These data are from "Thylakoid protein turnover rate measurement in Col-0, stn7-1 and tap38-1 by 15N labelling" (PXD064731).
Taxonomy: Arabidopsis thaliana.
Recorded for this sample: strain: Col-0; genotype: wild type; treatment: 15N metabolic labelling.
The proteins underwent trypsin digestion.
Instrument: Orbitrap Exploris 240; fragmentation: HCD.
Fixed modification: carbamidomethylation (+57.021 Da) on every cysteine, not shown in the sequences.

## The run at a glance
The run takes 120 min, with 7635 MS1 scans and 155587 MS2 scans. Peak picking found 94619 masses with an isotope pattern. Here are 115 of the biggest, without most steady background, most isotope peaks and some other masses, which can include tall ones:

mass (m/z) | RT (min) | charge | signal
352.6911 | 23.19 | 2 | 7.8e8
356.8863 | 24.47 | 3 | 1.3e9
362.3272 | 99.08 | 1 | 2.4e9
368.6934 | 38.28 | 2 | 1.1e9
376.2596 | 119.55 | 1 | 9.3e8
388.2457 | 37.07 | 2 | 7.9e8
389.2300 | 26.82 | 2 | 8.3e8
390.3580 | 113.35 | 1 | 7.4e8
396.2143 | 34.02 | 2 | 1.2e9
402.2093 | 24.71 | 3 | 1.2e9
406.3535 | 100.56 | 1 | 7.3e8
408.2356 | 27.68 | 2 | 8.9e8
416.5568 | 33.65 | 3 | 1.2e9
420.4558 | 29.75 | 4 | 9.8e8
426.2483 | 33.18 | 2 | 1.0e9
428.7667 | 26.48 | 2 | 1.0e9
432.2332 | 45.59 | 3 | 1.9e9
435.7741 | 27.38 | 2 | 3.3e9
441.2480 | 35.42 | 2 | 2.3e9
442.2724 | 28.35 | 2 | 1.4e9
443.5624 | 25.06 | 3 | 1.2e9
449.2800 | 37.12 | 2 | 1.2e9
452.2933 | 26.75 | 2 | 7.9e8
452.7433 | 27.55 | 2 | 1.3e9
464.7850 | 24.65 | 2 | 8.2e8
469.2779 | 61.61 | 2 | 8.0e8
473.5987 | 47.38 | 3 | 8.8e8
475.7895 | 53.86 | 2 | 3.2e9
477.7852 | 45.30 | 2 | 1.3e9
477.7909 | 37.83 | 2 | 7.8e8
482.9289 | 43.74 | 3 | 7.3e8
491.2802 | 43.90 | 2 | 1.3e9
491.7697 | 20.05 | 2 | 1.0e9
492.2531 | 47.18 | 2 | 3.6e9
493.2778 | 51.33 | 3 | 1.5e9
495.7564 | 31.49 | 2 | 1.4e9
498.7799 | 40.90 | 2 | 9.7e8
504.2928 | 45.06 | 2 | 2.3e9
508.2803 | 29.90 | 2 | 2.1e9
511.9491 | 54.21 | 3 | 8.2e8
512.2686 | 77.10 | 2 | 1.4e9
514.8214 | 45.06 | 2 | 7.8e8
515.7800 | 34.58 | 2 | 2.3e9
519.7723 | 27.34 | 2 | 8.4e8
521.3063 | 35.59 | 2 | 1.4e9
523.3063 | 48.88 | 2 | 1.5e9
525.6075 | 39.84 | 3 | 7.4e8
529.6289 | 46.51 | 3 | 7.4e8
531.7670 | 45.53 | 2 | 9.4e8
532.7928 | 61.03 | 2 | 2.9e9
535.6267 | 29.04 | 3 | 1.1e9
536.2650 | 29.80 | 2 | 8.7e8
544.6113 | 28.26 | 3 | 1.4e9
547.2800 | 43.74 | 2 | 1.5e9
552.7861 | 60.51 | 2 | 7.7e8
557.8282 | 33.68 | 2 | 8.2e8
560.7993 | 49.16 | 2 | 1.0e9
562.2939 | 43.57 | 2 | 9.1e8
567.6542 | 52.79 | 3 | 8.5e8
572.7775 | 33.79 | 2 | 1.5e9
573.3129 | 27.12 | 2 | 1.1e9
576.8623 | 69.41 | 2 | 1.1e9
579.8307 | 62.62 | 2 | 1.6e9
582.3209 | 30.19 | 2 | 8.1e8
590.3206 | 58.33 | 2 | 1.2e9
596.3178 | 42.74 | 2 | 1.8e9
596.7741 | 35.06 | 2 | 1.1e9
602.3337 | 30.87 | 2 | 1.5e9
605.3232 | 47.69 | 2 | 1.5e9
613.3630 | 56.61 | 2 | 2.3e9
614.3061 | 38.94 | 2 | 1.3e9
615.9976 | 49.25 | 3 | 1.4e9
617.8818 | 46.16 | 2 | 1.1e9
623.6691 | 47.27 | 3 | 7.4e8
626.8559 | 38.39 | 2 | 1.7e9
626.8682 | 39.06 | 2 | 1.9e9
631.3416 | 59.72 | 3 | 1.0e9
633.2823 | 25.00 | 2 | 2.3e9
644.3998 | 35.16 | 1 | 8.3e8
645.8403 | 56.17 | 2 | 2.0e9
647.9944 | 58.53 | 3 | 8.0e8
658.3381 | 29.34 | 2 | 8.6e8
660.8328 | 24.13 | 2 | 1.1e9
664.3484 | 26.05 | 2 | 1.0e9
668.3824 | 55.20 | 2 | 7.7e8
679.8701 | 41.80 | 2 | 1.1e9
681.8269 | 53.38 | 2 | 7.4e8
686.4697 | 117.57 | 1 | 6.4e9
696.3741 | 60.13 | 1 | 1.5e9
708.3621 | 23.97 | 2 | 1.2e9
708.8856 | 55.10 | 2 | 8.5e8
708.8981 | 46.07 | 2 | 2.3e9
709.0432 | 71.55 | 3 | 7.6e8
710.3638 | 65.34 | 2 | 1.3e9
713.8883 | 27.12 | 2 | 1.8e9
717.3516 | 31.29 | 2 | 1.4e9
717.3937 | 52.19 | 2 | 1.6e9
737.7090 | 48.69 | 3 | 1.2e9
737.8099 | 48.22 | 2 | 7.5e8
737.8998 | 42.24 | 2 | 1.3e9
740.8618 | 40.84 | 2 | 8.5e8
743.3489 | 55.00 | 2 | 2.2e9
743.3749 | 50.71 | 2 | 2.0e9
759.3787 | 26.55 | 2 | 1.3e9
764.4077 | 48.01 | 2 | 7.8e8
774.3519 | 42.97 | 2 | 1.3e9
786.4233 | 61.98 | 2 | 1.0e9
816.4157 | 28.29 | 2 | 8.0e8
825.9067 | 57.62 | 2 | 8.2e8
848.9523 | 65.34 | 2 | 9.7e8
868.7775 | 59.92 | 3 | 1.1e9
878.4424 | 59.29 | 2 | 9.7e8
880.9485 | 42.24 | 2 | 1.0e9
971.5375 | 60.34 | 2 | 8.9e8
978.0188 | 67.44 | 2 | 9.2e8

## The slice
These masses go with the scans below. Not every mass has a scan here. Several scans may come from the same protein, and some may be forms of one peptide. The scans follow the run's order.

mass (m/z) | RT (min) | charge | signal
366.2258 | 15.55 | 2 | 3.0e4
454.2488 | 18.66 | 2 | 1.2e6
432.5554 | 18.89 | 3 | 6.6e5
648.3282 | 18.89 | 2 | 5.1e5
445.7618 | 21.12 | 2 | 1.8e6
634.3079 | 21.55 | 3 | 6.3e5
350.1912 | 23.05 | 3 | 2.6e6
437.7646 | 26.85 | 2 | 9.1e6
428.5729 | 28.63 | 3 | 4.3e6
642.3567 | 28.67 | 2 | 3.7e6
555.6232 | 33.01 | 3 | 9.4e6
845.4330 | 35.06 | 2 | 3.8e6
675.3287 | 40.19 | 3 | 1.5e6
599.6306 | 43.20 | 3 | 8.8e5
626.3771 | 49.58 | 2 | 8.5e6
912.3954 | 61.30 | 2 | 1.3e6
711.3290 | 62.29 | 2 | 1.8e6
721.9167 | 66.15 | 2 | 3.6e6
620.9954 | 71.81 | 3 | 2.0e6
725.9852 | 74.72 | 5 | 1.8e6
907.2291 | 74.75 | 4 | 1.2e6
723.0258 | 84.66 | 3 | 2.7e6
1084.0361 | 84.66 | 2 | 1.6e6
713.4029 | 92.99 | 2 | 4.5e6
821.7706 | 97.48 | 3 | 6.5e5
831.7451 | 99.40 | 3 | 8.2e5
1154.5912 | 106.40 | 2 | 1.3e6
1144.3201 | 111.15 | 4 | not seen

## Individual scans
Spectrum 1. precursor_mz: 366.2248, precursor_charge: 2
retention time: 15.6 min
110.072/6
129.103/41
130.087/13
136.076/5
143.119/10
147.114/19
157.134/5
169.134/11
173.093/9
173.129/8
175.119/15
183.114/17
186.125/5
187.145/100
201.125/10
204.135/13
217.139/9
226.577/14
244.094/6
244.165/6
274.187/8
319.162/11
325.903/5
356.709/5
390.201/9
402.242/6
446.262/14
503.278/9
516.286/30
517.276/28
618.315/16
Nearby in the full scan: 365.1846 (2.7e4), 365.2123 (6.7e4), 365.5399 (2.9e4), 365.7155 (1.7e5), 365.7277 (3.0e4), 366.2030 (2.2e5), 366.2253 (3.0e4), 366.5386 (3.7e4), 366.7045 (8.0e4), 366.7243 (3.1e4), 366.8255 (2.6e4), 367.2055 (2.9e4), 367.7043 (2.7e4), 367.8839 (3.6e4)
Peak annotations: none made
Top hit: unassigned

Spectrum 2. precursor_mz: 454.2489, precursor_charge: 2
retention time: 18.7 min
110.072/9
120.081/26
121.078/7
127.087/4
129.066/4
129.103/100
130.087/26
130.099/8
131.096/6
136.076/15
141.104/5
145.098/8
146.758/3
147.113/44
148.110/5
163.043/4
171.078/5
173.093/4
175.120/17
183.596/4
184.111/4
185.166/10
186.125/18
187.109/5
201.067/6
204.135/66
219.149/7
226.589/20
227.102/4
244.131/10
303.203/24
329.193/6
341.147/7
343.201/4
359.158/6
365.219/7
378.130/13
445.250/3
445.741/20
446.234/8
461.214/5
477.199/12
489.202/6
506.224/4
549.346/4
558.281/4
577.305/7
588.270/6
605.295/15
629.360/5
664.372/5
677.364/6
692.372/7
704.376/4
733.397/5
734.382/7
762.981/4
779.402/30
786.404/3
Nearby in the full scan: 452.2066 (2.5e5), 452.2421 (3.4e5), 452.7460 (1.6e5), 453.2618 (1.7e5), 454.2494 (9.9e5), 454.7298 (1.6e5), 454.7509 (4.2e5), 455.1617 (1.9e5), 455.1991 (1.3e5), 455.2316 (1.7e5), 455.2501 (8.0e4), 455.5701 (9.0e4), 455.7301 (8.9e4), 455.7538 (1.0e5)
Peak annotations: 120.08 [F immonium], 129.10 [y1-H2O], 130.09 [y1-NH3], 147.11 [y1], 186.13 [y2-H2O], 187.11 [y2-NH3], 204.14 [y2], 227.10 [b2-NH3], 244.13 [b2], 303.20 [y3], 341.15 [b3-H2O], 359.16 [b3], 378.13 [int DDF], 445.25 [prec-H2O^2], 445.74 [prec-NH3^2], 477.20 [int DDFV], 489.20 [b4-NH3], 506.22 [b4], 549.35 [y5], 577.31 [a5], 588.27 [b5-NH3], 605.30 [b5], 664.37 [y6], 779.40 [y7]
Top hit: KDDFVVGK [firm, 99%]

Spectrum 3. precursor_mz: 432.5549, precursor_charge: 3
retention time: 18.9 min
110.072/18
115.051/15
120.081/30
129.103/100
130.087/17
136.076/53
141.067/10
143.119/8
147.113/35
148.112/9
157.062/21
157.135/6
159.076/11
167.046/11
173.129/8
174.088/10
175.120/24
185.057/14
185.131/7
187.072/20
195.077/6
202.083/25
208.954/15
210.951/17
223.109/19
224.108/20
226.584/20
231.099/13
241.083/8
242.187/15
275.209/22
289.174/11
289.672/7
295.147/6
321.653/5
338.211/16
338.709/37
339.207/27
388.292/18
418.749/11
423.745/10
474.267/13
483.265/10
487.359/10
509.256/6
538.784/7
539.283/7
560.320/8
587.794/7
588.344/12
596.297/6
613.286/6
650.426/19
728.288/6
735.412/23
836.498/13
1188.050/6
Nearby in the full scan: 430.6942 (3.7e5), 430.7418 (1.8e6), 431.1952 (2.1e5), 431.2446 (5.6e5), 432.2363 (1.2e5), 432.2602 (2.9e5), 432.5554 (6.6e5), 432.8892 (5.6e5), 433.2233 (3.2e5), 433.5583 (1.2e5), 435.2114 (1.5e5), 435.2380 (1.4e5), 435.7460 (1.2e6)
Peak annotations: 129.10 [y1-H2O], 130.09 [y1-NH3], 136.08 [Y immonium], 147.11 [y1], 174.09 [a2], 185.06 [b2-NH3], 202.08 [b2], 275.21 [y2], 388.29 [y3], 418.75 [y7^2], 474.27 [y8-H2O^2], 483.27 [y8^2], 487.36 [y4], 538.78 [y9-H2O^2], 539.28 [y9-NH3^2], 596.30 [y10-NH3^2], 650.43 [y5], 836.50 [y7]
Top hit: SNEEGEYVLKK [firm, 99%]

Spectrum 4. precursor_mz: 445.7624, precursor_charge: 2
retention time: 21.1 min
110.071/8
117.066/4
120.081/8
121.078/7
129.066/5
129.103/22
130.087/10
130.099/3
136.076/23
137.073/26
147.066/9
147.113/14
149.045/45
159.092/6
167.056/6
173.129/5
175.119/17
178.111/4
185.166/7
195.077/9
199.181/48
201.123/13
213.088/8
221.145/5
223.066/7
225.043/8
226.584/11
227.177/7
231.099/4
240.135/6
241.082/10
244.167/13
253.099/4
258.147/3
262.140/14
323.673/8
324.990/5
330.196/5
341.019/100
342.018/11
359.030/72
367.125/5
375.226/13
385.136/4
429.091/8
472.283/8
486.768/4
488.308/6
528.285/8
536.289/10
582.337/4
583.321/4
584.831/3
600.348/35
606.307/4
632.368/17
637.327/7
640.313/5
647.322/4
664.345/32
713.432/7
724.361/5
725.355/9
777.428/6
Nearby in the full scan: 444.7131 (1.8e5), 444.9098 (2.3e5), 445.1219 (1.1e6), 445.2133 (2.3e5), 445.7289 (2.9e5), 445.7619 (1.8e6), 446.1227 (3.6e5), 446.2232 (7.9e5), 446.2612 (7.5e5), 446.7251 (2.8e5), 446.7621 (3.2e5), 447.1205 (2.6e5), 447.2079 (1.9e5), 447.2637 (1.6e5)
Peak annotations: 175.12 [y1], 199.18 [a2], 227.18 [b2], 323.67 [y5-H2O^2], 536.29 [y4], 600.35 [y5-CH4SO], 647.32 [y5-NH3], 664.35 [y5], 713.43 [y6-CH4SO], 777.43 [y6]
Top hit: IIQTIM(+15.99)R [firm, 98%]

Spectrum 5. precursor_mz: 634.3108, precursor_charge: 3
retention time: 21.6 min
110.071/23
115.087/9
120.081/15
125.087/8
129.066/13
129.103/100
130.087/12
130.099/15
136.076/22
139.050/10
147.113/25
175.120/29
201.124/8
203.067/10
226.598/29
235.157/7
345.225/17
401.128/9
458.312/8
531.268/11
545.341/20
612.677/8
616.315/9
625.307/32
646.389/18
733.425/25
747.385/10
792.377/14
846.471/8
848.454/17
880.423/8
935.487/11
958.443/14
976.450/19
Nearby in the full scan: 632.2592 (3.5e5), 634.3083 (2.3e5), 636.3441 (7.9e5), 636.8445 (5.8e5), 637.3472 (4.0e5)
Peak annotations: 175.12 [y1], 345.23 [y3], 458.31 [y4], 545.34 [y5], 646.39 [y6], 733.43 [y7], 792.38 [b8], 848.45 [y8], 935.49 [y9]
Top hit: KIDSSSSSSSSDSTSLGIR [firm, 99%]

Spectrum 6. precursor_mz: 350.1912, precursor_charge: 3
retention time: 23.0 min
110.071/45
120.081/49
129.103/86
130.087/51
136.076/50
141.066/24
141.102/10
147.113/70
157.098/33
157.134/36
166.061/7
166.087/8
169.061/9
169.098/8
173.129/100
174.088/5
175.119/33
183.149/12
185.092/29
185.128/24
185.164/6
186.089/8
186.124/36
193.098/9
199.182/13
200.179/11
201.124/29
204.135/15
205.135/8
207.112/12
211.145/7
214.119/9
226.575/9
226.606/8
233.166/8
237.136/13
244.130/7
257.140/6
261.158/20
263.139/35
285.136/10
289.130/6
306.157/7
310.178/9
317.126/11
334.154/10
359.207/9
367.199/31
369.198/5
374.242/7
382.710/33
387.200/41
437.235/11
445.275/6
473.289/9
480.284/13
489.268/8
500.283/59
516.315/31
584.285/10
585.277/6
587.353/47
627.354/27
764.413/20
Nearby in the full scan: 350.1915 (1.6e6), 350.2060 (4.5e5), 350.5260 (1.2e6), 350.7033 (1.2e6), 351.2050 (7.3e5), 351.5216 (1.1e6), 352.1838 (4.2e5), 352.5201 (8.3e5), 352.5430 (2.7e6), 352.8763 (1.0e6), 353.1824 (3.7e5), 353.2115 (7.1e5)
Peak annotations: 110.07 [H immonium], 120.08 [F immonium], 129.10 [y1-H2O], 130.09 [y1-NH3], 136.08 [Y immonium], 147.11 [y1], 169.06 [b2-NH3], 186.09 [b2], 310.18 [y2], 367.20 [y3], 382.71 [y6^2], 480.28 [y4], 489.27 [y8^2], 627.35 [y5], 764.41 [y6]
Top hit: ANVHFIGYK [firm, 99%]

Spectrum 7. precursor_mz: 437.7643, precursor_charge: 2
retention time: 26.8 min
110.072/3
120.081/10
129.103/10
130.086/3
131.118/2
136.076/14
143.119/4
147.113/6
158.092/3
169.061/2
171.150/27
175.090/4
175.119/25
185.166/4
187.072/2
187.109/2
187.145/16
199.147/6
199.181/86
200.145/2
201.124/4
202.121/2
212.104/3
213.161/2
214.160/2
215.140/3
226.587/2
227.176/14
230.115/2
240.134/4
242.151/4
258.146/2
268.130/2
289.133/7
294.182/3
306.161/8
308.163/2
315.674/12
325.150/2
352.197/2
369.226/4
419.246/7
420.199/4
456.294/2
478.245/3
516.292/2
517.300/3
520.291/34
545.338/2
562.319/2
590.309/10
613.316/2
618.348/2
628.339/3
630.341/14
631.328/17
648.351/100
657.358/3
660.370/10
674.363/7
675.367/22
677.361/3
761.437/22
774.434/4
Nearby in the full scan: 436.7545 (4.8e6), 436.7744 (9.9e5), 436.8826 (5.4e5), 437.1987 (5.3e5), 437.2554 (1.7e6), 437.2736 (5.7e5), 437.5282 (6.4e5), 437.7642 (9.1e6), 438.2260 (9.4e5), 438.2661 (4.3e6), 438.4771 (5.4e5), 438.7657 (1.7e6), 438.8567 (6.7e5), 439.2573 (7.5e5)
Compared with scan 4, the neutral mass is about 16.00 Da lighter. Shared peaks include that scan's b2 and y1. Moved by the same mass: scan 4's y4 to 520.29, y5 to 648.35, y6 to 761.44.
Peak annotations: 158.09 [y1-NH3], 175.12 [y1], 187.15 [int TI-CO], 199.18 [a2], 202.12 [int QT-CO], 212.10 [int QT-H2O], 215.14 [int TI], 227.18 [b2], 230.12 [int QT], 242.15 [int IQ], 289.13 [y2-NH3], 306.16 [y2], 315.67 [y5-H2O^2], 419.25 [y3], 520.29 [y4], 630.34 [y5-H2O], 631.33 [y5-NH3], 648.35 [y5], 761.44 [y6]
Top hit: IIQTIMR [firm, 99%]

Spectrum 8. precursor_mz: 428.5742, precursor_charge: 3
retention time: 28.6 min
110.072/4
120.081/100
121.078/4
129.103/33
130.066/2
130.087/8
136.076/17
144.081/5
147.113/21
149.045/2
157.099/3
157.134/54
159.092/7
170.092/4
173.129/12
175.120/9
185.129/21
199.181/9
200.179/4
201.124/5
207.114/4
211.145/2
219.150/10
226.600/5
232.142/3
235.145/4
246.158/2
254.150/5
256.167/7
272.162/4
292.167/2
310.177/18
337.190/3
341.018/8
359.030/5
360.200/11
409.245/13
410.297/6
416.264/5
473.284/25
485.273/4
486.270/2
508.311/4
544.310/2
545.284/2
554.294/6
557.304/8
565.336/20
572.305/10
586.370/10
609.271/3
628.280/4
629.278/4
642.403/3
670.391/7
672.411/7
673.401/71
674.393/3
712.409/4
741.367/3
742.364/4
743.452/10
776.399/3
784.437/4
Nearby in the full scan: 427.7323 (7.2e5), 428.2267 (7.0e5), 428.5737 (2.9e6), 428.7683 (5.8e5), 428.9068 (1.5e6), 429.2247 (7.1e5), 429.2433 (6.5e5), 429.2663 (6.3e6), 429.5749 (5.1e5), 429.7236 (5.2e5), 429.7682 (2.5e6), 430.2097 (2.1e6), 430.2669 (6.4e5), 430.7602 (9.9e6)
Peak annotations: 120.08 [F immonium], 129.10 [y1-H2O], 130.09 [y1-NH3], 136.08 [Y immonium], 147.11 [y1], 256.17 [int GVV], 292.17 [y2-H2O], 310.18 [y2], 409.25 [y3], 485.27 [b5], 508.31 [y4], 544.31 [a6], 554.29 [b6-H2O], 565.34 [y5], 572.31 [b6], 712.41 [y6], 776.40 [b8]
Top hit: KLGEGSFGVVYK [firm, 99%]

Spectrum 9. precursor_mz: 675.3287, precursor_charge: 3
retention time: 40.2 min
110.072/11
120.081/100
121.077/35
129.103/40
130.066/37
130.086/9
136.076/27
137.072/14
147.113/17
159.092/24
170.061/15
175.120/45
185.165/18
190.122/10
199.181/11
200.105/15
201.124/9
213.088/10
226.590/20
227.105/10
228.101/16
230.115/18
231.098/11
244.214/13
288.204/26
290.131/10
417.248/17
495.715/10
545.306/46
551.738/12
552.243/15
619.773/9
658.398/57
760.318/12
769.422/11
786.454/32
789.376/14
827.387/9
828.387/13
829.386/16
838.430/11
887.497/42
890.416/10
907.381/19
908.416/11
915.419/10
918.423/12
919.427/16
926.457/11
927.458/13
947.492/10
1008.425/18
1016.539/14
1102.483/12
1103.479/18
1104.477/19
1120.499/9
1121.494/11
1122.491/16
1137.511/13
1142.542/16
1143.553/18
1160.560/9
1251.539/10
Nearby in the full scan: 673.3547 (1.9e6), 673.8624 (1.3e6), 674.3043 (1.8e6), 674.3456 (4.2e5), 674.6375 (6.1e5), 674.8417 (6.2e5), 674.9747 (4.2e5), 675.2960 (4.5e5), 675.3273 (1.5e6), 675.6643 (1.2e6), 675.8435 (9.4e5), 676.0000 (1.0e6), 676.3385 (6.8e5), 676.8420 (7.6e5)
Peak annotations: 120.08 [F immonium], 175.12 [y1], 288.20 [y2], 417.25 [y3], 495.72 [b10-H2O^2], 545.31 [y4], 619.77 [b12^2], 658.40 [y5], 760.32 [b8], 769.42 [y6-NH3], 786.45 [y6], 887.50 [y7], 907.38 [b9], 926.46 [y16^2], 1008.43 [b10], 1016.54 [y8]
Top hit: N(+0.98)GTEKDGGFTETQLQELR [good, 95%]

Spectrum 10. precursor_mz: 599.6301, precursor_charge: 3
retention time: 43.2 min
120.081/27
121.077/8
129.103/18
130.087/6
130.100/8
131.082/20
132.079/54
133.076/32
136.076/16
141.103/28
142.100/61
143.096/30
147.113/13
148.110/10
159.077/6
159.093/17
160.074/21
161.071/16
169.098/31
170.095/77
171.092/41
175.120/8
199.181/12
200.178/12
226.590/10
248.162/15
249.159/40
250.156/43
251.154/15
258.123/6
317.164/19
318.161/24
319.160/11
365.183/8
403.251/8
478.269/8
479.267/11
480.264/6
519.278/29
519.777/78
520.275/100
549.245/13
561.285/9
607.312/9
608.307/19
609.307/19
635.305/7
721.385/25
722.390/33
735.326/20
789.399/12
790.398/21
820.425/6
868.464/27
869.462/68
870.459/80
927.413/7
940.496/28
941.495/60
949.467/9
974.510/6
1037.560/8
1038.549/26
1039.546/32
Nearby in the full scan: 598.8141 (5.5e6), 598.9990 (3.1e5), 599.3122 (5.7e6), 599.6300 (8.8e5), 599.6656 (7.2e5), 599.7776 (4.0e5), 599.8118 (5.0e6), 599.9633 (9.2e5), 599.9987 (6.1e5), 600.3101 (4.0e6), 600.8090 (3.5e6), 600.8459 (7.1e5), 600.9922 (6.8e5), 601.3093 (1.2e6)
Peak annotations: 136.08 [Y immonium], 159.09 [W immonium], 175.12 [y1], 549.25 [y4], 735.33 [y5], 820.43 [b8], 949.47 [b9]
Top hit: KATEYGAVEIWMNER [good, 90%]

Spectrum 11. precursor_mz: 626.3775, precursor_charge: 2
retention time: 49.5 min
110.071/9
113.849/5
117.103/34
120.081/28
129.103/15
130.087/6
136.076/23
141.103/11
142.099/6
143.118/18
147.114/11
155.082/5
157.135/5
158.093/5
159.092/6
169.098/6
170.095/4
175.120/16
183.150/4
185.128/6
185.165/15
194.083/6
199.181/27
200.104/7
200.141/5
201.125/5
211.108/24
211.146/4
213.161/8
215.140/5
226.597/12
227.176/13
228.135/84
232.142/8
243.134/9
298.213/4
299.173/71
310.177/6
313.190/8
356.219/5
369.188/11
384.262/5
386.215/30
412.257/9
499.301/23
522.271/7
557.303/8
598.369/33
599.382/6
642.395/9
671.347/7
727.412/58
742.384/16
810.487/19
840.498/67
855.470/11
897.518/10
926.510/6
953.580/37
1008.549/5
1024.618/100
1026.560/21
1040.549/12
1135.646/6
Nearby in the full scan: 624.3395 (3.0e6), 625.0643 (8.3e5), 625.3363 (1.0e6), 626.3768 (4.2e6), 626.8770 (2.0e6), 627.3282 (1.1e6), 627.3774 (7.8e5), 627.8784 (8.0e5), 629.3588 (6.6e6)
Peak annotations: 157.14 [int AL-CO], 158.09 [y1-NH3], 175.12 [y1], 183.15 [int LP-CO], 185.13 [int AL], 185.17 [int VL-CO], 200.10 [int QA], 200.14 [a2], 211.11 [b2-NH3], 211.15 [int LP], 213.16 [int VL], 215.14 [int LE-CO], 228.14 [b2], 243.13 [int LE], 298.21 [int ALL], 299.17 [b3], 313.19 [int QAL], 369.19 [y3-NH3], 384.26 [a4], 386.22 [y3], 412.26 [b4], 499.30 [y4], 598.37 [y5], 727.41 [y6], 840.50 [y7], 953.58 [y8], 1024.62 [y9], 1135.65 [y10-NH3]
Top hit: VQALLEVLPNR [firm, 99%]
Probably mixed in: LIESPAPGIISR/2 at m/z 626.87, with 227.18 [b2], 356.22 [b3], 642.40 [y6], 810.49 [y8], 897.52 [y9], 1026.56 [y10]

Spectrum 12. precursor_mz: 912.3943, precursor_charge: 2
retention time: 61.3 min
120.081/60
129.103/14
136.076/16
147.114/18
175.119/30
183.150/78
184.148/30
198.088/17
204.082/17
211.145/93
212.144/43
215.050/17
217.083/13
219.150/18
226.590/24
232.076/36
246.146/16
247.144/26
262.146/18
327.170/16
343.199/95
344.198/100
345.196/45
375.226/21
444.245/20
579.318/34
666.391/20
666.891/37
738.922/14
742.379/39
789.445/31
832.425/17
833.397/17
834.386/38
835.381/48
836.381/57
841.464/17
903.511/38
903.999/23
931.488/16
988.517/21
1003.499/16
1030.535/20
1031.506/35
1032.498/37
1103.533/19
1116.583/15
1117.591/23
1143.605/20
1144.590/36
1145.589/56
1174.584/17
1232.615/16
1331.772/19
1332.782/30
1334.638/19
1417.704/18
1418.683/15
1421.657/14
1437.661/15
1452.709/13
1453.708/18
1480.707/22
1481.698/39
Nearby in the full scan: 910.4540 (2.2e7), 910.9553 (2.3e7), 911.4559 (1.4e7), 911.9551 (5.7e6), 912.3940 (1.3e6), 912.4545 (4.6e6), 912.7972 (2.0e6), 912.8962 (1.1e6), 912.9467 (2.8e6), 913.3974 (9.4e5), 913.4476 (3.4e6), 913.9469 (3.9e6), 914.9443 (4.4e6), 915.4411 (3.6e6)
Peak annotations: 120.08 [F immonium], 129.10 [y1-H2O], 136.08 [Y immonium], 147.11 [y1], 204.08 [a2], 232.08 [b2], 375.23 [y3], 579.32 [y5], 742.38 [y6], 988.52 [y8], 1174.58 [y10], 1421.66 [y12]
Top hit: ACGNSCADFVYGFLDK [firm, 99%]

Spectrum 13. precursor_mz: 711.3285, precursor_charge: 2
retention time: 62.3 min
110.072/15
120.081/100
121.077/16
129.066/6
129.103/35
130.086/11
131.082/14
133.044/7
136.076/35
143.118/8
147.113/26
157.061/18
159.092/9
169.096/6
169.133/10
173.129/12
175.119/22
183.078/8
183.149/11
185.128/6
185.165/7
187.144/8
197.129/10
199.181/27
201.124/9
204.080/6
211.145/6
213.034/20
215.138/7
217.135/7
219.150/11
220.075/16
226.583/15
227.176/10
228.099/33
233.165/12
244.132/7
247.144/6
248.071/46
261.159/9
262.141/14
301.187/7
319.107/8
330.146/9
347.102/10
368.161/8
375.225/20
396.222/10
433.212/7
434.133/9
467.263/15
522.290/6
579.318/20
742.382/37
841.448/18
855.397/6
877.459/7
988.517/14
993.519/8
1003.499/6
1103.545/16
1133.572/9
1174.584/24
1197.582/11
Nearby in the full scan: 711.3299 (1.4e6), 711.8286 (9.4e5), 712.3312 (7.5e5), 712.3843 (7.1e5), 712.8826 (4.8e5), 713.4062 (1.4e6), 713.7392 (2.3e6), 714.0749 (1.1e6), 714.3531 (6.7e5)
Against scan 12, the neutral mass is about 402.13 Da lighter. Shared peaks include scan 12's y1, y3, y5, y6, y8 and y10.
Peak annotations: 120.08 [F immonium], 129.10 [y1-H2O], 130.09 [y1-NH3], 133.04 [C(cam) immonium], 136.08 [Y immonium], 147.11 [y1], 219.15 [int FV-CO], 220.08 [a2], 233.17 [int FL-CO], 244.13 [y2-H2O], 247.14 [int FV], 248.07 [b2], 261.16 [int FL], 262.14 [y2], 319.11 [b3], 347.10 [int CAD], 368.16 [int YGF], 375.23 [y3], 433.21 [int ADFV], 434.13 [b4], 522.29 [y4], 579.32 [y5], 742.38 [y6], 841.45 [y7], 988.52 [y8], 1103.55 [y9], 1174.58 [y10]
Top hit: SCADFVYGFLDK [firm, 99%]

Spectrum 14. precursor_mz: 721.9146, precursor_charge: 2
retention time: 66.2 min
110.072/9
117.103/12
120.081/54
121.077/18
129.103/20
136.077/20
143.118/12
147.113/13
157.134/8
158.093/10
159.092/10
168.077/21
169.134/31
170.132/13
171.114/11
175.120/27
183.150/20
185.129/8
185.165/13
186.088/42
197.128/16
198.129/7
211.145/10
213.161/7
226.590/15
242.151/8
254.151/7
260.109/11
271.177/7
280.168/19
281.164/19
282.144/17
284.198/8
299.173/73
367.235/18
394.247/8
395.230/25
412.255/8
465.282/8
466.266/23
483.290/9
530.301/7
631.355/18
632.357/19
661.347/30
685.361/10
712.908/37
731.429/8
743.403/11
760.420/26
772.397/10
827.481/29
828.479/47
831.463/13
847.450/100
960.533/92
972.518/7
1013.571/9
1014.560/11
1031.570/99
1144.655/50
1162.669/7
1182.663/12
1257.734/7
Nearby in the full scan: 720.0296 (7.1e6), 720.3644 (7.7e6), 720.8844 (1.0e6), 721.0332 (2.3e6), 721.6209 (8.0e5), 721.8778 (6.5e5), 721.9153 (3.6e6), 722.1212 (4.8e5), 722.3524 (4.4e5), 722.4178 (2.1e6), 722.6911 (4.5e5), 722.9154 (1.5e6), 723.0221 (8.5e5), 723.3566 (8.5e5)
Peak annotations: 143.12 [int GL-CO], 157.13 [int LA-CO], 158.09 [a2], 168.08 [b2-H2O], 171.11 [int GL], 175.12 [y1], 185.13 [int LA], 186.09 [b2], 260.11 [int MQ], 271.18 [a3], 281.16 [b3-H2O], 282.14 [b3-NH3], 284.20 [int GLL], 299.17 [b3], 394.25 [b4-H2O], 395.23 [b4-NH3], 412.26 [b4], 465.28 [b5-H2O], 466.27 [b5-NH3], 483.29 [b5], 661.35 [y5], 712.91 [prec-H2O^2], 760.42 [y6], 847.45 [y7], 960.53 [y8], 1031.57 [y9], 1144.66 [y10], 1257.73 [y11]
Top hit: QGLLALSVMQNLR [firm, 99%]

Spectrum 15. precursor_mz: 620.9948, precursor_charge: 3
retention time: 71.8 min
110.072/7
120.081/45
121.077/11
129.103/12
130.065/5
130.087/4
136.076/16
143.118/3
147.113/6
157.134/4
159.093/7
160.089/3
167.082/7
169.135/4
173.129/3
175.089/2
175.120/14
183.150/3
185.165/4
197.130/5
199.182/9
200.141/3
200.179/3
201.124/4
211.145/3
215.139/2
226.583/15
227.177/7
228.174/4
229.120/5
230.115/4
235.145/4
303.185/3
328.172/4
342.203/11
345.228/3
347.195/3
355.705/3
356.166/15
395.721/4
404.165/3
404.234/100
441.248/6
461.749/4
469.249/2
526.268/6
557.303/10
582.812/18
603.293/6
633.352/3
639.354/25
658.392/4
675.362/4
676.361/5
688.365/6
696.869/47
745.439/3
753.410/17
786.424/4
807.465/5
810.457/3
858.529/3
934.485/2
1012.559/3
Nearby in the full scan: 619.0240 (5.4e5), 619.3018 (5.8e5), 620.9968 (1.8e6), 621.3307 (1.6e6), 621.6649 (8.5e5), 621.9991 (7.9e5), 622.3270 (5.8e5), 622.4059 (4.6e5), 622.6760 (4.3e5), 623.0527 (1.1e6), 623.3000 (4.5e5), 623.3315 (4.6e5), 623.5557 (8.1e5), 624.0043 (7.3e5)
Peak annotations: 110.07 [H immonium], 175.12 [y1], 199.18 [int LL-CO], 201.12 [int LD-CO], 227.18 [int LL], 229.12 [int LD], 328.17 [a3], 342.20 [int LLD], 347.20 [y5-NH3^2], 355.71 [y5^2], 356.17 [b3], 395.72 [y6-NH3^2], 404.23 [y6^2], 461.75 [y7^2], 469.25 [b4], 526.27 [y8^2], 582.81 [y9^2], 633.35 [int PHEIR], 639.35 [y10^2], 696.87 [y11^2], 753.41 [y12^2], 807.47 [y6]
Top hit: (-17.03)-QMLLDLLEDPHEIRR [firm, 99%]

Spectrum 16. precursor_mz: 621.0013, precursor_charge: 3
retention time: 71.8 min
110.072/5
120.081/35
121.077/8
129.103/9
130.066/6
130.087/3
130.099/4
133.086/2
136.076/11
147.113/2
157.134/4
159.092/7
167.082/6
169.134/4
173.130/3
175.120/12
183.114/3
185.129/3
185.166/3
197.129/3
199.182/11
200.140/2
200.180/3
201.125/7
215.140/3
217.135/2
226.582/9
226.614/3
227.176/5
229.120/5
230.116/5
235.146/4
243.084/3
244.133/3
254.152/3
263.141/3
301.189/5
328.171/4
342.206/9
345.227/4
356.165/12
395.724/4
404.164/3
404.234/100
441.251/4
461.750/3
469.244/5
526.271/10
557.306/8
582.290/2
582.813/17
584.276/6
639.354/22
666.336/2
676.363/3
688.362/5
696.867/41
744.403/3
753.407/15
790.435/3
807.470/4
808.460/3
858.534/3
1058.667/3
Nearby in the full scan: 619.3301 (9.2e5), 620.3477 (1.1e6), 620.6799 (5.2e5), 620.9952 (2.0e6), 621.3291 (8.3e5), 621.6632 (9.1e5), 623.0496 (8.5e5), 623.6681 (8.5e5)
Same precursor as scan 15 and at about the same time. Recurring here: scan 15's y6, y6^2, y7^2, y8^2, y9^2, y10^2, y11^2 and y12^2.
Peak annotations: 110.07 [H immonium], 175.12 [y1], 199.18 [int LL-CO], 201.13 [int LD-CO], 227.18 [int LL], 229.12 [int LD], 243.08 [b2], 328.17 [a3], 342.21 [int LLD], 356.17 [b3], 395.72 [y6-NH3^2], 404.23 [y6^2], 461.75 [y7^2], 469.24 [b4], 526.27 [y8^2], 582.81 [y9^2], 584.28 [b5], 639.35 [y10^2], 688.36 [y11-NH3^2], 696.87 [y11^2], 744.40 [y12-H2O^2], 753.41 [y12^2], 790.44 [y6-NH3], 807.47 [y6]
Top hit: (-17.03)-QMLLDLLEDPHEIRR [good, 90%]

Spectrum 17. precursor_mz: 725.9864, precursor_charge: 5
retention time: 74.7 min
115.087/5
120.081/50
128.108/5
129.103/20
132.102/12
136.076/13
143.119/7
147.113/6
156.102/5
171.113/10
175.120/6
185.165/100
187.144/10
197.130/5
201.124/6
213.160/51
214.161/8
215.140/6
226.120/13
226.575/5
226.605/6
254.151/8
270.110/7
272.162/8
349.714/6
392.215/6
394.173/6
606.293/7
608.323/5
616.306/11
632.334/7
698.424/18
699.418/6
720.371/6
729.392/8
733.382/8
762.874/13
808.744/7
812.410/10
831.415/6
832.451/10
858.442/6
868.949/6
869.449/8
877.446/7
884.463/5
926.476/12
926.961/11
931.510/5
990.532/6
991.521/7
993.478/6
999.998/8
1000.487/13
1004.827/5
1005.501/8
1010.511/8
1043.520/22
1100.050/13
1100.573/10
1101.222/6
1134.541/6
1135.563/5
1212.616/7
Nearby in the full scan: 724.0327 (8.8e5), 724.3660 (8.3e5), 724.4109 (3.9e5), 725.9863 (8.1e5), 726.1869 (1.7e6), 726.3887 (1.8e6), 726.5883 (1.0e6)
Peak annotations: 120.08 [F immonium], 129.10 [y1-H2O], 143.12 [int IG-CO], 147.11 [y1], 171.11 [int IG], 185.17 [a2], 187.14 [int TL-CO], 197.13 [int TL-H2O], 201.12 [int LS], 213.16 [b2], 215.14 [int TL], 226.12 [int PQ], 254.15 [int IGT-H2O], 272.16 [int IGT], 392.22 [y4], 616.31 [y6], 729.39 [y7], 762.87 [y13^2], 808.74 [y21^3], 812.41 [y14^2], 858.44 [y8], 868.95 [y15^2], 869.45 [y15^2+i], 926.48 [y16^2], 1000.00 [y17^2], 1005.50 [y9], 1010.51 [y26^3], 1043.52 [y18^2], 1100.05 [y19^2], 1134.54 [y10], 1212.62 [y21^2]
Top hit: LVIGTLSQDKFPQISFDLVFDKEFELSHSGTK [firm, 99%]

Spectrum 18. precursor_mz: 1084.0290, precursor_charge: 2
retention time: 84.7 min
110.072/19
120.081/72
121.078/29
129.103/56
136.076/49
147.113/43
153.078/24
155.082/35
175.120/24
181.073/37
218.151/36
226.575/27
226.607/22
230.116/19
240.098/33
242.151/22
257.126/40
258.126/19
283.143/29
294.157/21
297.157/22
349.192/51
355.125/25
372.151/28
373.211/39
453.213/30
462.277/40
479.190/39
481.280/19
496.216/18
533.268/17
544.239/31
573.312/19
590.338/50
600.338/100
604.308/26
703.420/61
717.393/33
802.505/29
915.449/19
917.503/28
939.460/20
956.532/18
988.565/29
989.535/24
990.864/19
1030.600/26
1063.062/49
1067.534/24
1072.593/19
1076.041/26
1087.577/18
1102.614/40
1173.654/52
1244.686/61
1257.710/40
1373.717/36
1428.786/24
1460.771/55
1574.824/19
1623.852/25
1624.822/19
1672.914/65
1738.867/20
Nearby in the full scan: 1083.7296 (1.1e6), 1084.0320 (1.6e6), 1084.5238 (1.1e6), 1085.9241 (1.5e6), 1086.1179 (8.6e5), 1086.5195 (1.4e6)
Peak annotations: 129.10 [y1-H2O], 136.08 [Y immonium], 147.11 [y1], 155.08 [b2-H2O], 218.15 [y2], 257.13 [int AAN], 283.14 [b3-H2O], 349.19 [y3], 372.15 [int QQD], 462.28 [y4], 544.24 [b5], 573.31 [y5-NH3], 590.34 [y5], 703.42 [y6], 988.57 [y8], 1102.61 [y9], 1173.65 [y10], 1244.69 [y11], 1373.72 [y12], 1460.77 [y13], 1738.87 [y15]
Top hit: ATQQDYSEAANWVIQLMAK [firm, 99%]

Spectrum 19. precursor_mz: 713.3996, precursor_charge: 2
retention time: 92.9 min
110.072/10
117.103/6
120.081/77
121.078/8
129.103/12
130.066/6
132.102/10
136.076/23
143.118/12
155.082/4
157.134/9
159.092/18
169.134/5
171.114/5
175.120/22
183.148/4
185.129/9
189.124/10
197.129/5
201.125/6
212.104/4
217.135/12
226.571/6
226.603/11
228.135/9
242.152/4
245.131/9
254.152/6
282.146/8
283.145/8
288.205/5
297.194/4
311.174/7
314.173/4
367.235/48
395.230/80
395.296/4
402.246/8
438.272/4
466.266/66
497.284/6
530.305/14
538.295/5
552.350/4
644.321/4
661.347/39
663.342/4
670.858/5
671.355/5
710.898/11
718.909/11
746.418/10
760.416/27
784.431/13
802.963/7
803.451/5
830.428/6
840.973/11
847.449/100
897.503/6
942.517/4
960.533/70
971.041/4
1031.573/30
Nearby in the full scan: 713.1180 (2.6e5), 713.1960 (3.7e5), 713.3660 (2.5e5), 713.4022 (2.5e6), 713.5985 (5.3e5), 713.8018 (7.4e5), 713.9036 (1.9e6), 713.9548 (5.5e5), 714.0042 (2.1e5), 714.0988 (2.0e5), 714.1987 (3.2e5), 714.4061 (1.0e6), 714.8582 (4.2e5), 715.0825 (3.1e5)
Compared with scan 14, this peptide measures about 17.03 Da lighter. Recurring here: that scan's y1, y5, y6, y7, y8 and y9. Shifted by that mass: that scan's b3 to 282.15, b4 to 395.23, b5 to 466.27.
Peak annotations: 143.12 [int GL-CO], 157.13 [int LA-CO], 171.11 [int GL], 175.12 [y1], 185.13 [int LA], 201.13 [int LS], 228.14 [int NL], 254.15 [a3], 282.15 [b3], 288.21 [y2], 367.24 [a4], 395.23 [b4], 402.25 [y3], 438.27 [a5], 466.27 [b5], 530.31 [y4], 644.32 [y5-NH3], 661.35 [y5], 760.42 [y6], 830.43 [y7-NH3], 847.45 [y7], 942.52 [y8-H2O], 960.53 [y8], 1031.57 [y9]
Top hit: (-17.03)-QGLLALSVMQNLR [firm, 99%]

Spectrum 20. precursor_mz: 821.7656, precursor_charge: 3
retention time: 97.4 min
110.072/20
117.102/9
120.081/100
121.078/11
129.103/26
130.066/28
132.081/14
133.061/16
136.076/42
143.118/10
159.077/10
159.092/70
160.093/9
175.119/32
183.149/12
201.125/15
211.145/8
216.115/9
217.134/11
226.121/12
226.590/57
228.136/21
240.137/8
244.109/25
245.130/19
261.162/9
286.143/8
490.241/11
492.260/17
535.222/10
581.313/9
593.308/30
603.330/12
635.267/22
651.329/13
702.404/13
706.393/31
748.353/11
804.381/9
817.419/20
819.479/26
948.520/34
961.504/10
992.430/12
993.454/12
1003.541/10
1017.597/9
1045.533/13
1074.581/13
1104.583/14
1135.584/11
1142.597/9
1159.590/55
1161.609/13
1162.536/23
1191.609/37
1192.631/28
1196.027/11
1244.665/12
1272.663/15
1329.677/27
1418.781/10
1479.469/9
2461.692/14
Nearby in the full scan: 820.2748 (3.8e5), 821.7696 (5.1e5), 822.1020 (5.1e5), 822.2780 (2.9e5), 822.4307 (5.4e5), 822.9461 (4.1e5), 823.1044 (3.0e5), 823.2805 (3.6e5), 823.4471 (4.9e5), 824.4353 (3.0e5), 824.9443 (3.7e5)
Peak annotations: 120.08 [F immonium], 159.09 [W immonium], 175.12 [y1], 216.12 [int GW-CO], 228.14 [int GGI], 244.11 [int GW], 286.14 [int LDG], 490.24 [b4], 492.26 [y4], 593.31 [y5], 603.33 [b5], 706.39 [y6], 817.42 [b7], 819.48 [y7], 948.52 [y8], 1045.53 [b9], 1191.61 [y10], 1244.67 [a12], 1272.66 [b12], 1329.68 [b13]
Top hit: RGFELVDLDGGIGWELLTSMVR [firm, 99%]

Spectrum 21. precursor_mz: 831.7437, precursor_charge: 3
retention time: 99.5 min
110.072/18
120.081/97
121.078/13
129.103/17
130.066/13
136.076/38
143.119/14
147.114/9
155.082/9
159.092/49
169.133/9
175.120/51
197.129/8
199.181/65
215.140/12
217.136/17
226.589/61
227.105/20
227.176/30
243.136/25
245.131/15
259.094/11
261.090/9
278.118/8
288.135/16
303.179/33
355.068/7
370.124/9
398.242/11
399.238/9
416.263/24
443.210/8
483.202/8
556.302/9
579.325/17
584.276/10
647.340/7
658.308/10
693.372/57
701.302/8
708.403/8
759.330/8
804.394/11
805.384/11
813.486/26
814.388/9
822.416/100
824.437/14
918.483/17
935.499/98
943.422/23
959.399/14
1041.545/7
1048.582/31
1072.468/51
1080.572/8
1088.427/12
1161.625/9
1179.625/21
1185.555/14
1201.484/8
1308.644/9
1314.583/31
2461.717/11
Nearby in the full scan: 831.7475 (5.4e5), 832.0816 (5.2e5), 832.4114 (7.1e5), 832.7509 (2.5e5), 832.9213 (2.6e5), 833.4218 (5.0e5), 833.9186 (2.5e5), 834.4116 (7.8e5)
Peak annotations: 136.08 [Y immonium], 175.12 [y1], 199.18 [a2], 215.14 [int EI-CO], 217.14 [int ML-CO], 227.18 [b2], 243.14 [int EI], 245.13 [int ML], 259.09 [int EE], 261.09 [int EM], 303.18 [y2], 399.24 [y3-NH3], 416.26 [y3], 556.30 [b5], 579.33 [y4], 693.37 [y5], 804.39 [y6-H2O], 805.38 [y6-NH3], 814.39 [b7], 822.42 [y6], 918.48 [y7-NH3], 935.50 [y7], 943.42 [b8], 1048.58 [y8], 1072.47 [b9], 1161.63 [y9-H2O], 1179.63 [y9], 1185.56 [b10], 1308.64 [y10], 1314.58 [b11]
Top hit: LIAEEEEEEIEMLLENYLQR [firm, 99%]

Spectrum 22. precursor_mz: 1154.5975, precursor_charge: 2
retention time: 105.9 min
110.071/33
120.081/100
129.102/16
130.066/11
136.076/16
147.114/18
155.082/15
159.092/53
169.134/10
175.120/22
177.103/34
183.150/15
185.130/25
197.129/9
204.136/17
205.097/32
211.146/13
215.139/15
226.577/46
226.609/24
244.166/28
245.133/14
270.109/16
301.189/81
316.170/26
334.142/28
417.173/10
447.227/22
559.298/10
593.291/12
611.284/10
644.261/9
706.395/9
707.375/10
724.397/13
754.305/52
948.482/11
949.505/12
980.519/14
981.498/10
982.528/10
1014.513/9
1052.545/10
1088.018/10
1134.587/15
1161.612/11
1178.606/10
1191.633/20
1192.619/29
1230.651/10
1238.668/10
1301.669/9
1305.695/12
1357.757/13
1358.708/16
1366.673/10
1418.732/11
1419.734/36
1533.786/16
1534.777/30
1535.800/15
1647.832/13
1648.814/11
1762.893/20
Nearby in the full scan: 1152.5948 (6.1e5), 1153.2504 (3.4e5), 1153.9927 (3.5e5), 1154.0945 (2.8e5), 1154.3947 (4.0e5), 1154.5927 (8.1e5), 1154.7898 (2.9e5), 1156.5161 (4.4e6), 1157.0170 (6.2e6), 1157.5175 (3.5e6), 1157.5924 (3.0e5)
Peak annotations: 120.08 [F immonium], 159.09 [W immonium], 175.12 [y1], 177.10 [a2], 205.10 [b2], 334.14 [b3], 447.23 [b4], 706.40 [y6], 1134.59 [y9], 1191.63 [y10], 1418.73 [y13], 1419.73 [y13+i], 1533.79 [y14], 1534.78 [y14+i]
Top hit: GFELVDLDGGIGWELLTSMVR via the M+1 peak [good, 85%]

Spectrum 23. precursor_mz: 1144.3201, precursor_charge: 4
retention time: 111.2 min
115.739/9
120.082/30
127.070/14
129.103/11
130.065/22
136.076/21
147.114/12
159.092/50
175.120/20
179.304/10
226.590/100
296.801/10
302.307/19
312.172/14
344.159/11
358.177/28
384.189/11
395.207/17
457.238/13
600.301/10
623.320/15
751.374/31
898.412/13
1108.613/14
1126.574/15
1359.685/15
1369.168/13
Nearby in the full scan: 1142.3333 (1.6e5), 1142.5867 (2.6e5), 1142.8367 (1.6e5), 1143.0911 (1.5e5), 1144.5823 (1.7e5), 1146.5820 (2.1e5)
Peak annotations: none made
Top hit: no confident match

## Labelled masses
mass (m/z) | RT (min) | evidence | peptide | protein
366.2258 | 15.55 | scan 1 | unknown | -
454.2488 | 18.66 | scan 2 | KDDFVVGK | STN7
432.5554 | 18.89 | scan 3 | SNEEGEYVLKK | STN7
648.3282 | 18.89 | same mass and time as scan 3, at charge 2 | SNEEGEYVLKK | STN7
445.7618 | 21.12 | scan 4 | IIQTIM(+15.99)R | STN7
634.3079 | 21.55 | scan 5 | KIDSSSSSSSSDSTSLGIR | MRS2-11
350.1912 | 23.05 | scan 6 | ANVHFIGYK | HDT2
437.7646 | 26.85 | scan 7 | IIQTIMR | STN7
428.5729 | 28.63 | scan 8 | KLGEGSFGVVYK | STN7
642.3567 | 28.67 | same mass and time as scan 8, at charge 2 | KLGEGSFGVVYK | STN7
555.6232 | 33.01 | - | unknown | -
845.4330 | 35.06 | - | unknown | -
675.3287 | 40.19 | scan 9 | N(+0.98)GTEKDGGFTETQLQELR | STN7
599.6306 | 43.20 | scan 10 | KATEYGAVEIWMNER | STN7
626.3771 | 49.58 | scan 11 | VQALLEVLPNR | MRS2-11
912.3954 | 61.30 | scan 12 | ACGNSCADFVYGFLDK | STN7
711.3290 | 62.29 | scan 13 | SCADFVYGFLDK | STN7
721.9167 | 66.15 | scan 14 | QGLLALSVMQNLR | STN7
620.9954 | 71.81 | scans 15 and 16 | (-17.03)-QMLLDLLEDPHEIRR | MRS2-11
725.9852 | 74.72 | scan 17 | LVIGTLSQDKFPQISFDLVFDKEFELSHSGTK | HDT2
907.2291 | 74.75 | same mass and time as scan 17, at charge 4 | LVIGTLSQDKFPQISFDLVFDKEFELSHSGTK | HDT2
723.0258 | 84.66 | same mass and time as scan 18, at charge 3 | ATQQDYSEAANWVIQLMAK | STN7
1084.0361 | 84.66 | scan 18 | ATQQDYSEAANWVIQLMAK | STN7
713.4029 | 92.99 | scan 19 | (-17.03)-QGLLALSVMQNLR | STN7
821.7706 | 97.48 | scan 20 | RGFELVDLDGGIGWELLTSMVR | STN7
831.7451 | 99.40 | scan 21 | LIAEEEEEEIEMLLENYLQR | MRS2-11
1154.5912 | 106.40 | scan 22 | GFELVDLDGGIGWELLTSMVR via the M+1 peak | STN7
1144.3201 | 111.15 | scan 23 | unknown | -

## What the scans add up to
- Scans 2, 3, 4, 7, 8, 9, 10, 12, 13, 14, 18, 19, 20 and 22: 12 peptides of Serine/threonine-protein kinase STN7, chloroplastic (STN7, Q9S713). These scans cover residues 131-150, 158-182, 186-201, 255-261, 413-434, 455-467 and 473-509 of its 562 residues.
- Scans 5, 11, 15, 16 and 21: 4 peptides of Magnesium transporter MRS2-11, chloroplastic (MRS2-11, Q058N4). These scans cover residues 108-126, 262-272, 300-314 and 340-359 of its 459 residues.
- Scans 6 and 17: 2 peptides of Histone deacetylase HDT2 (HDT2, Q56WH4). These scans cover residues 52-92 of its 306 residues.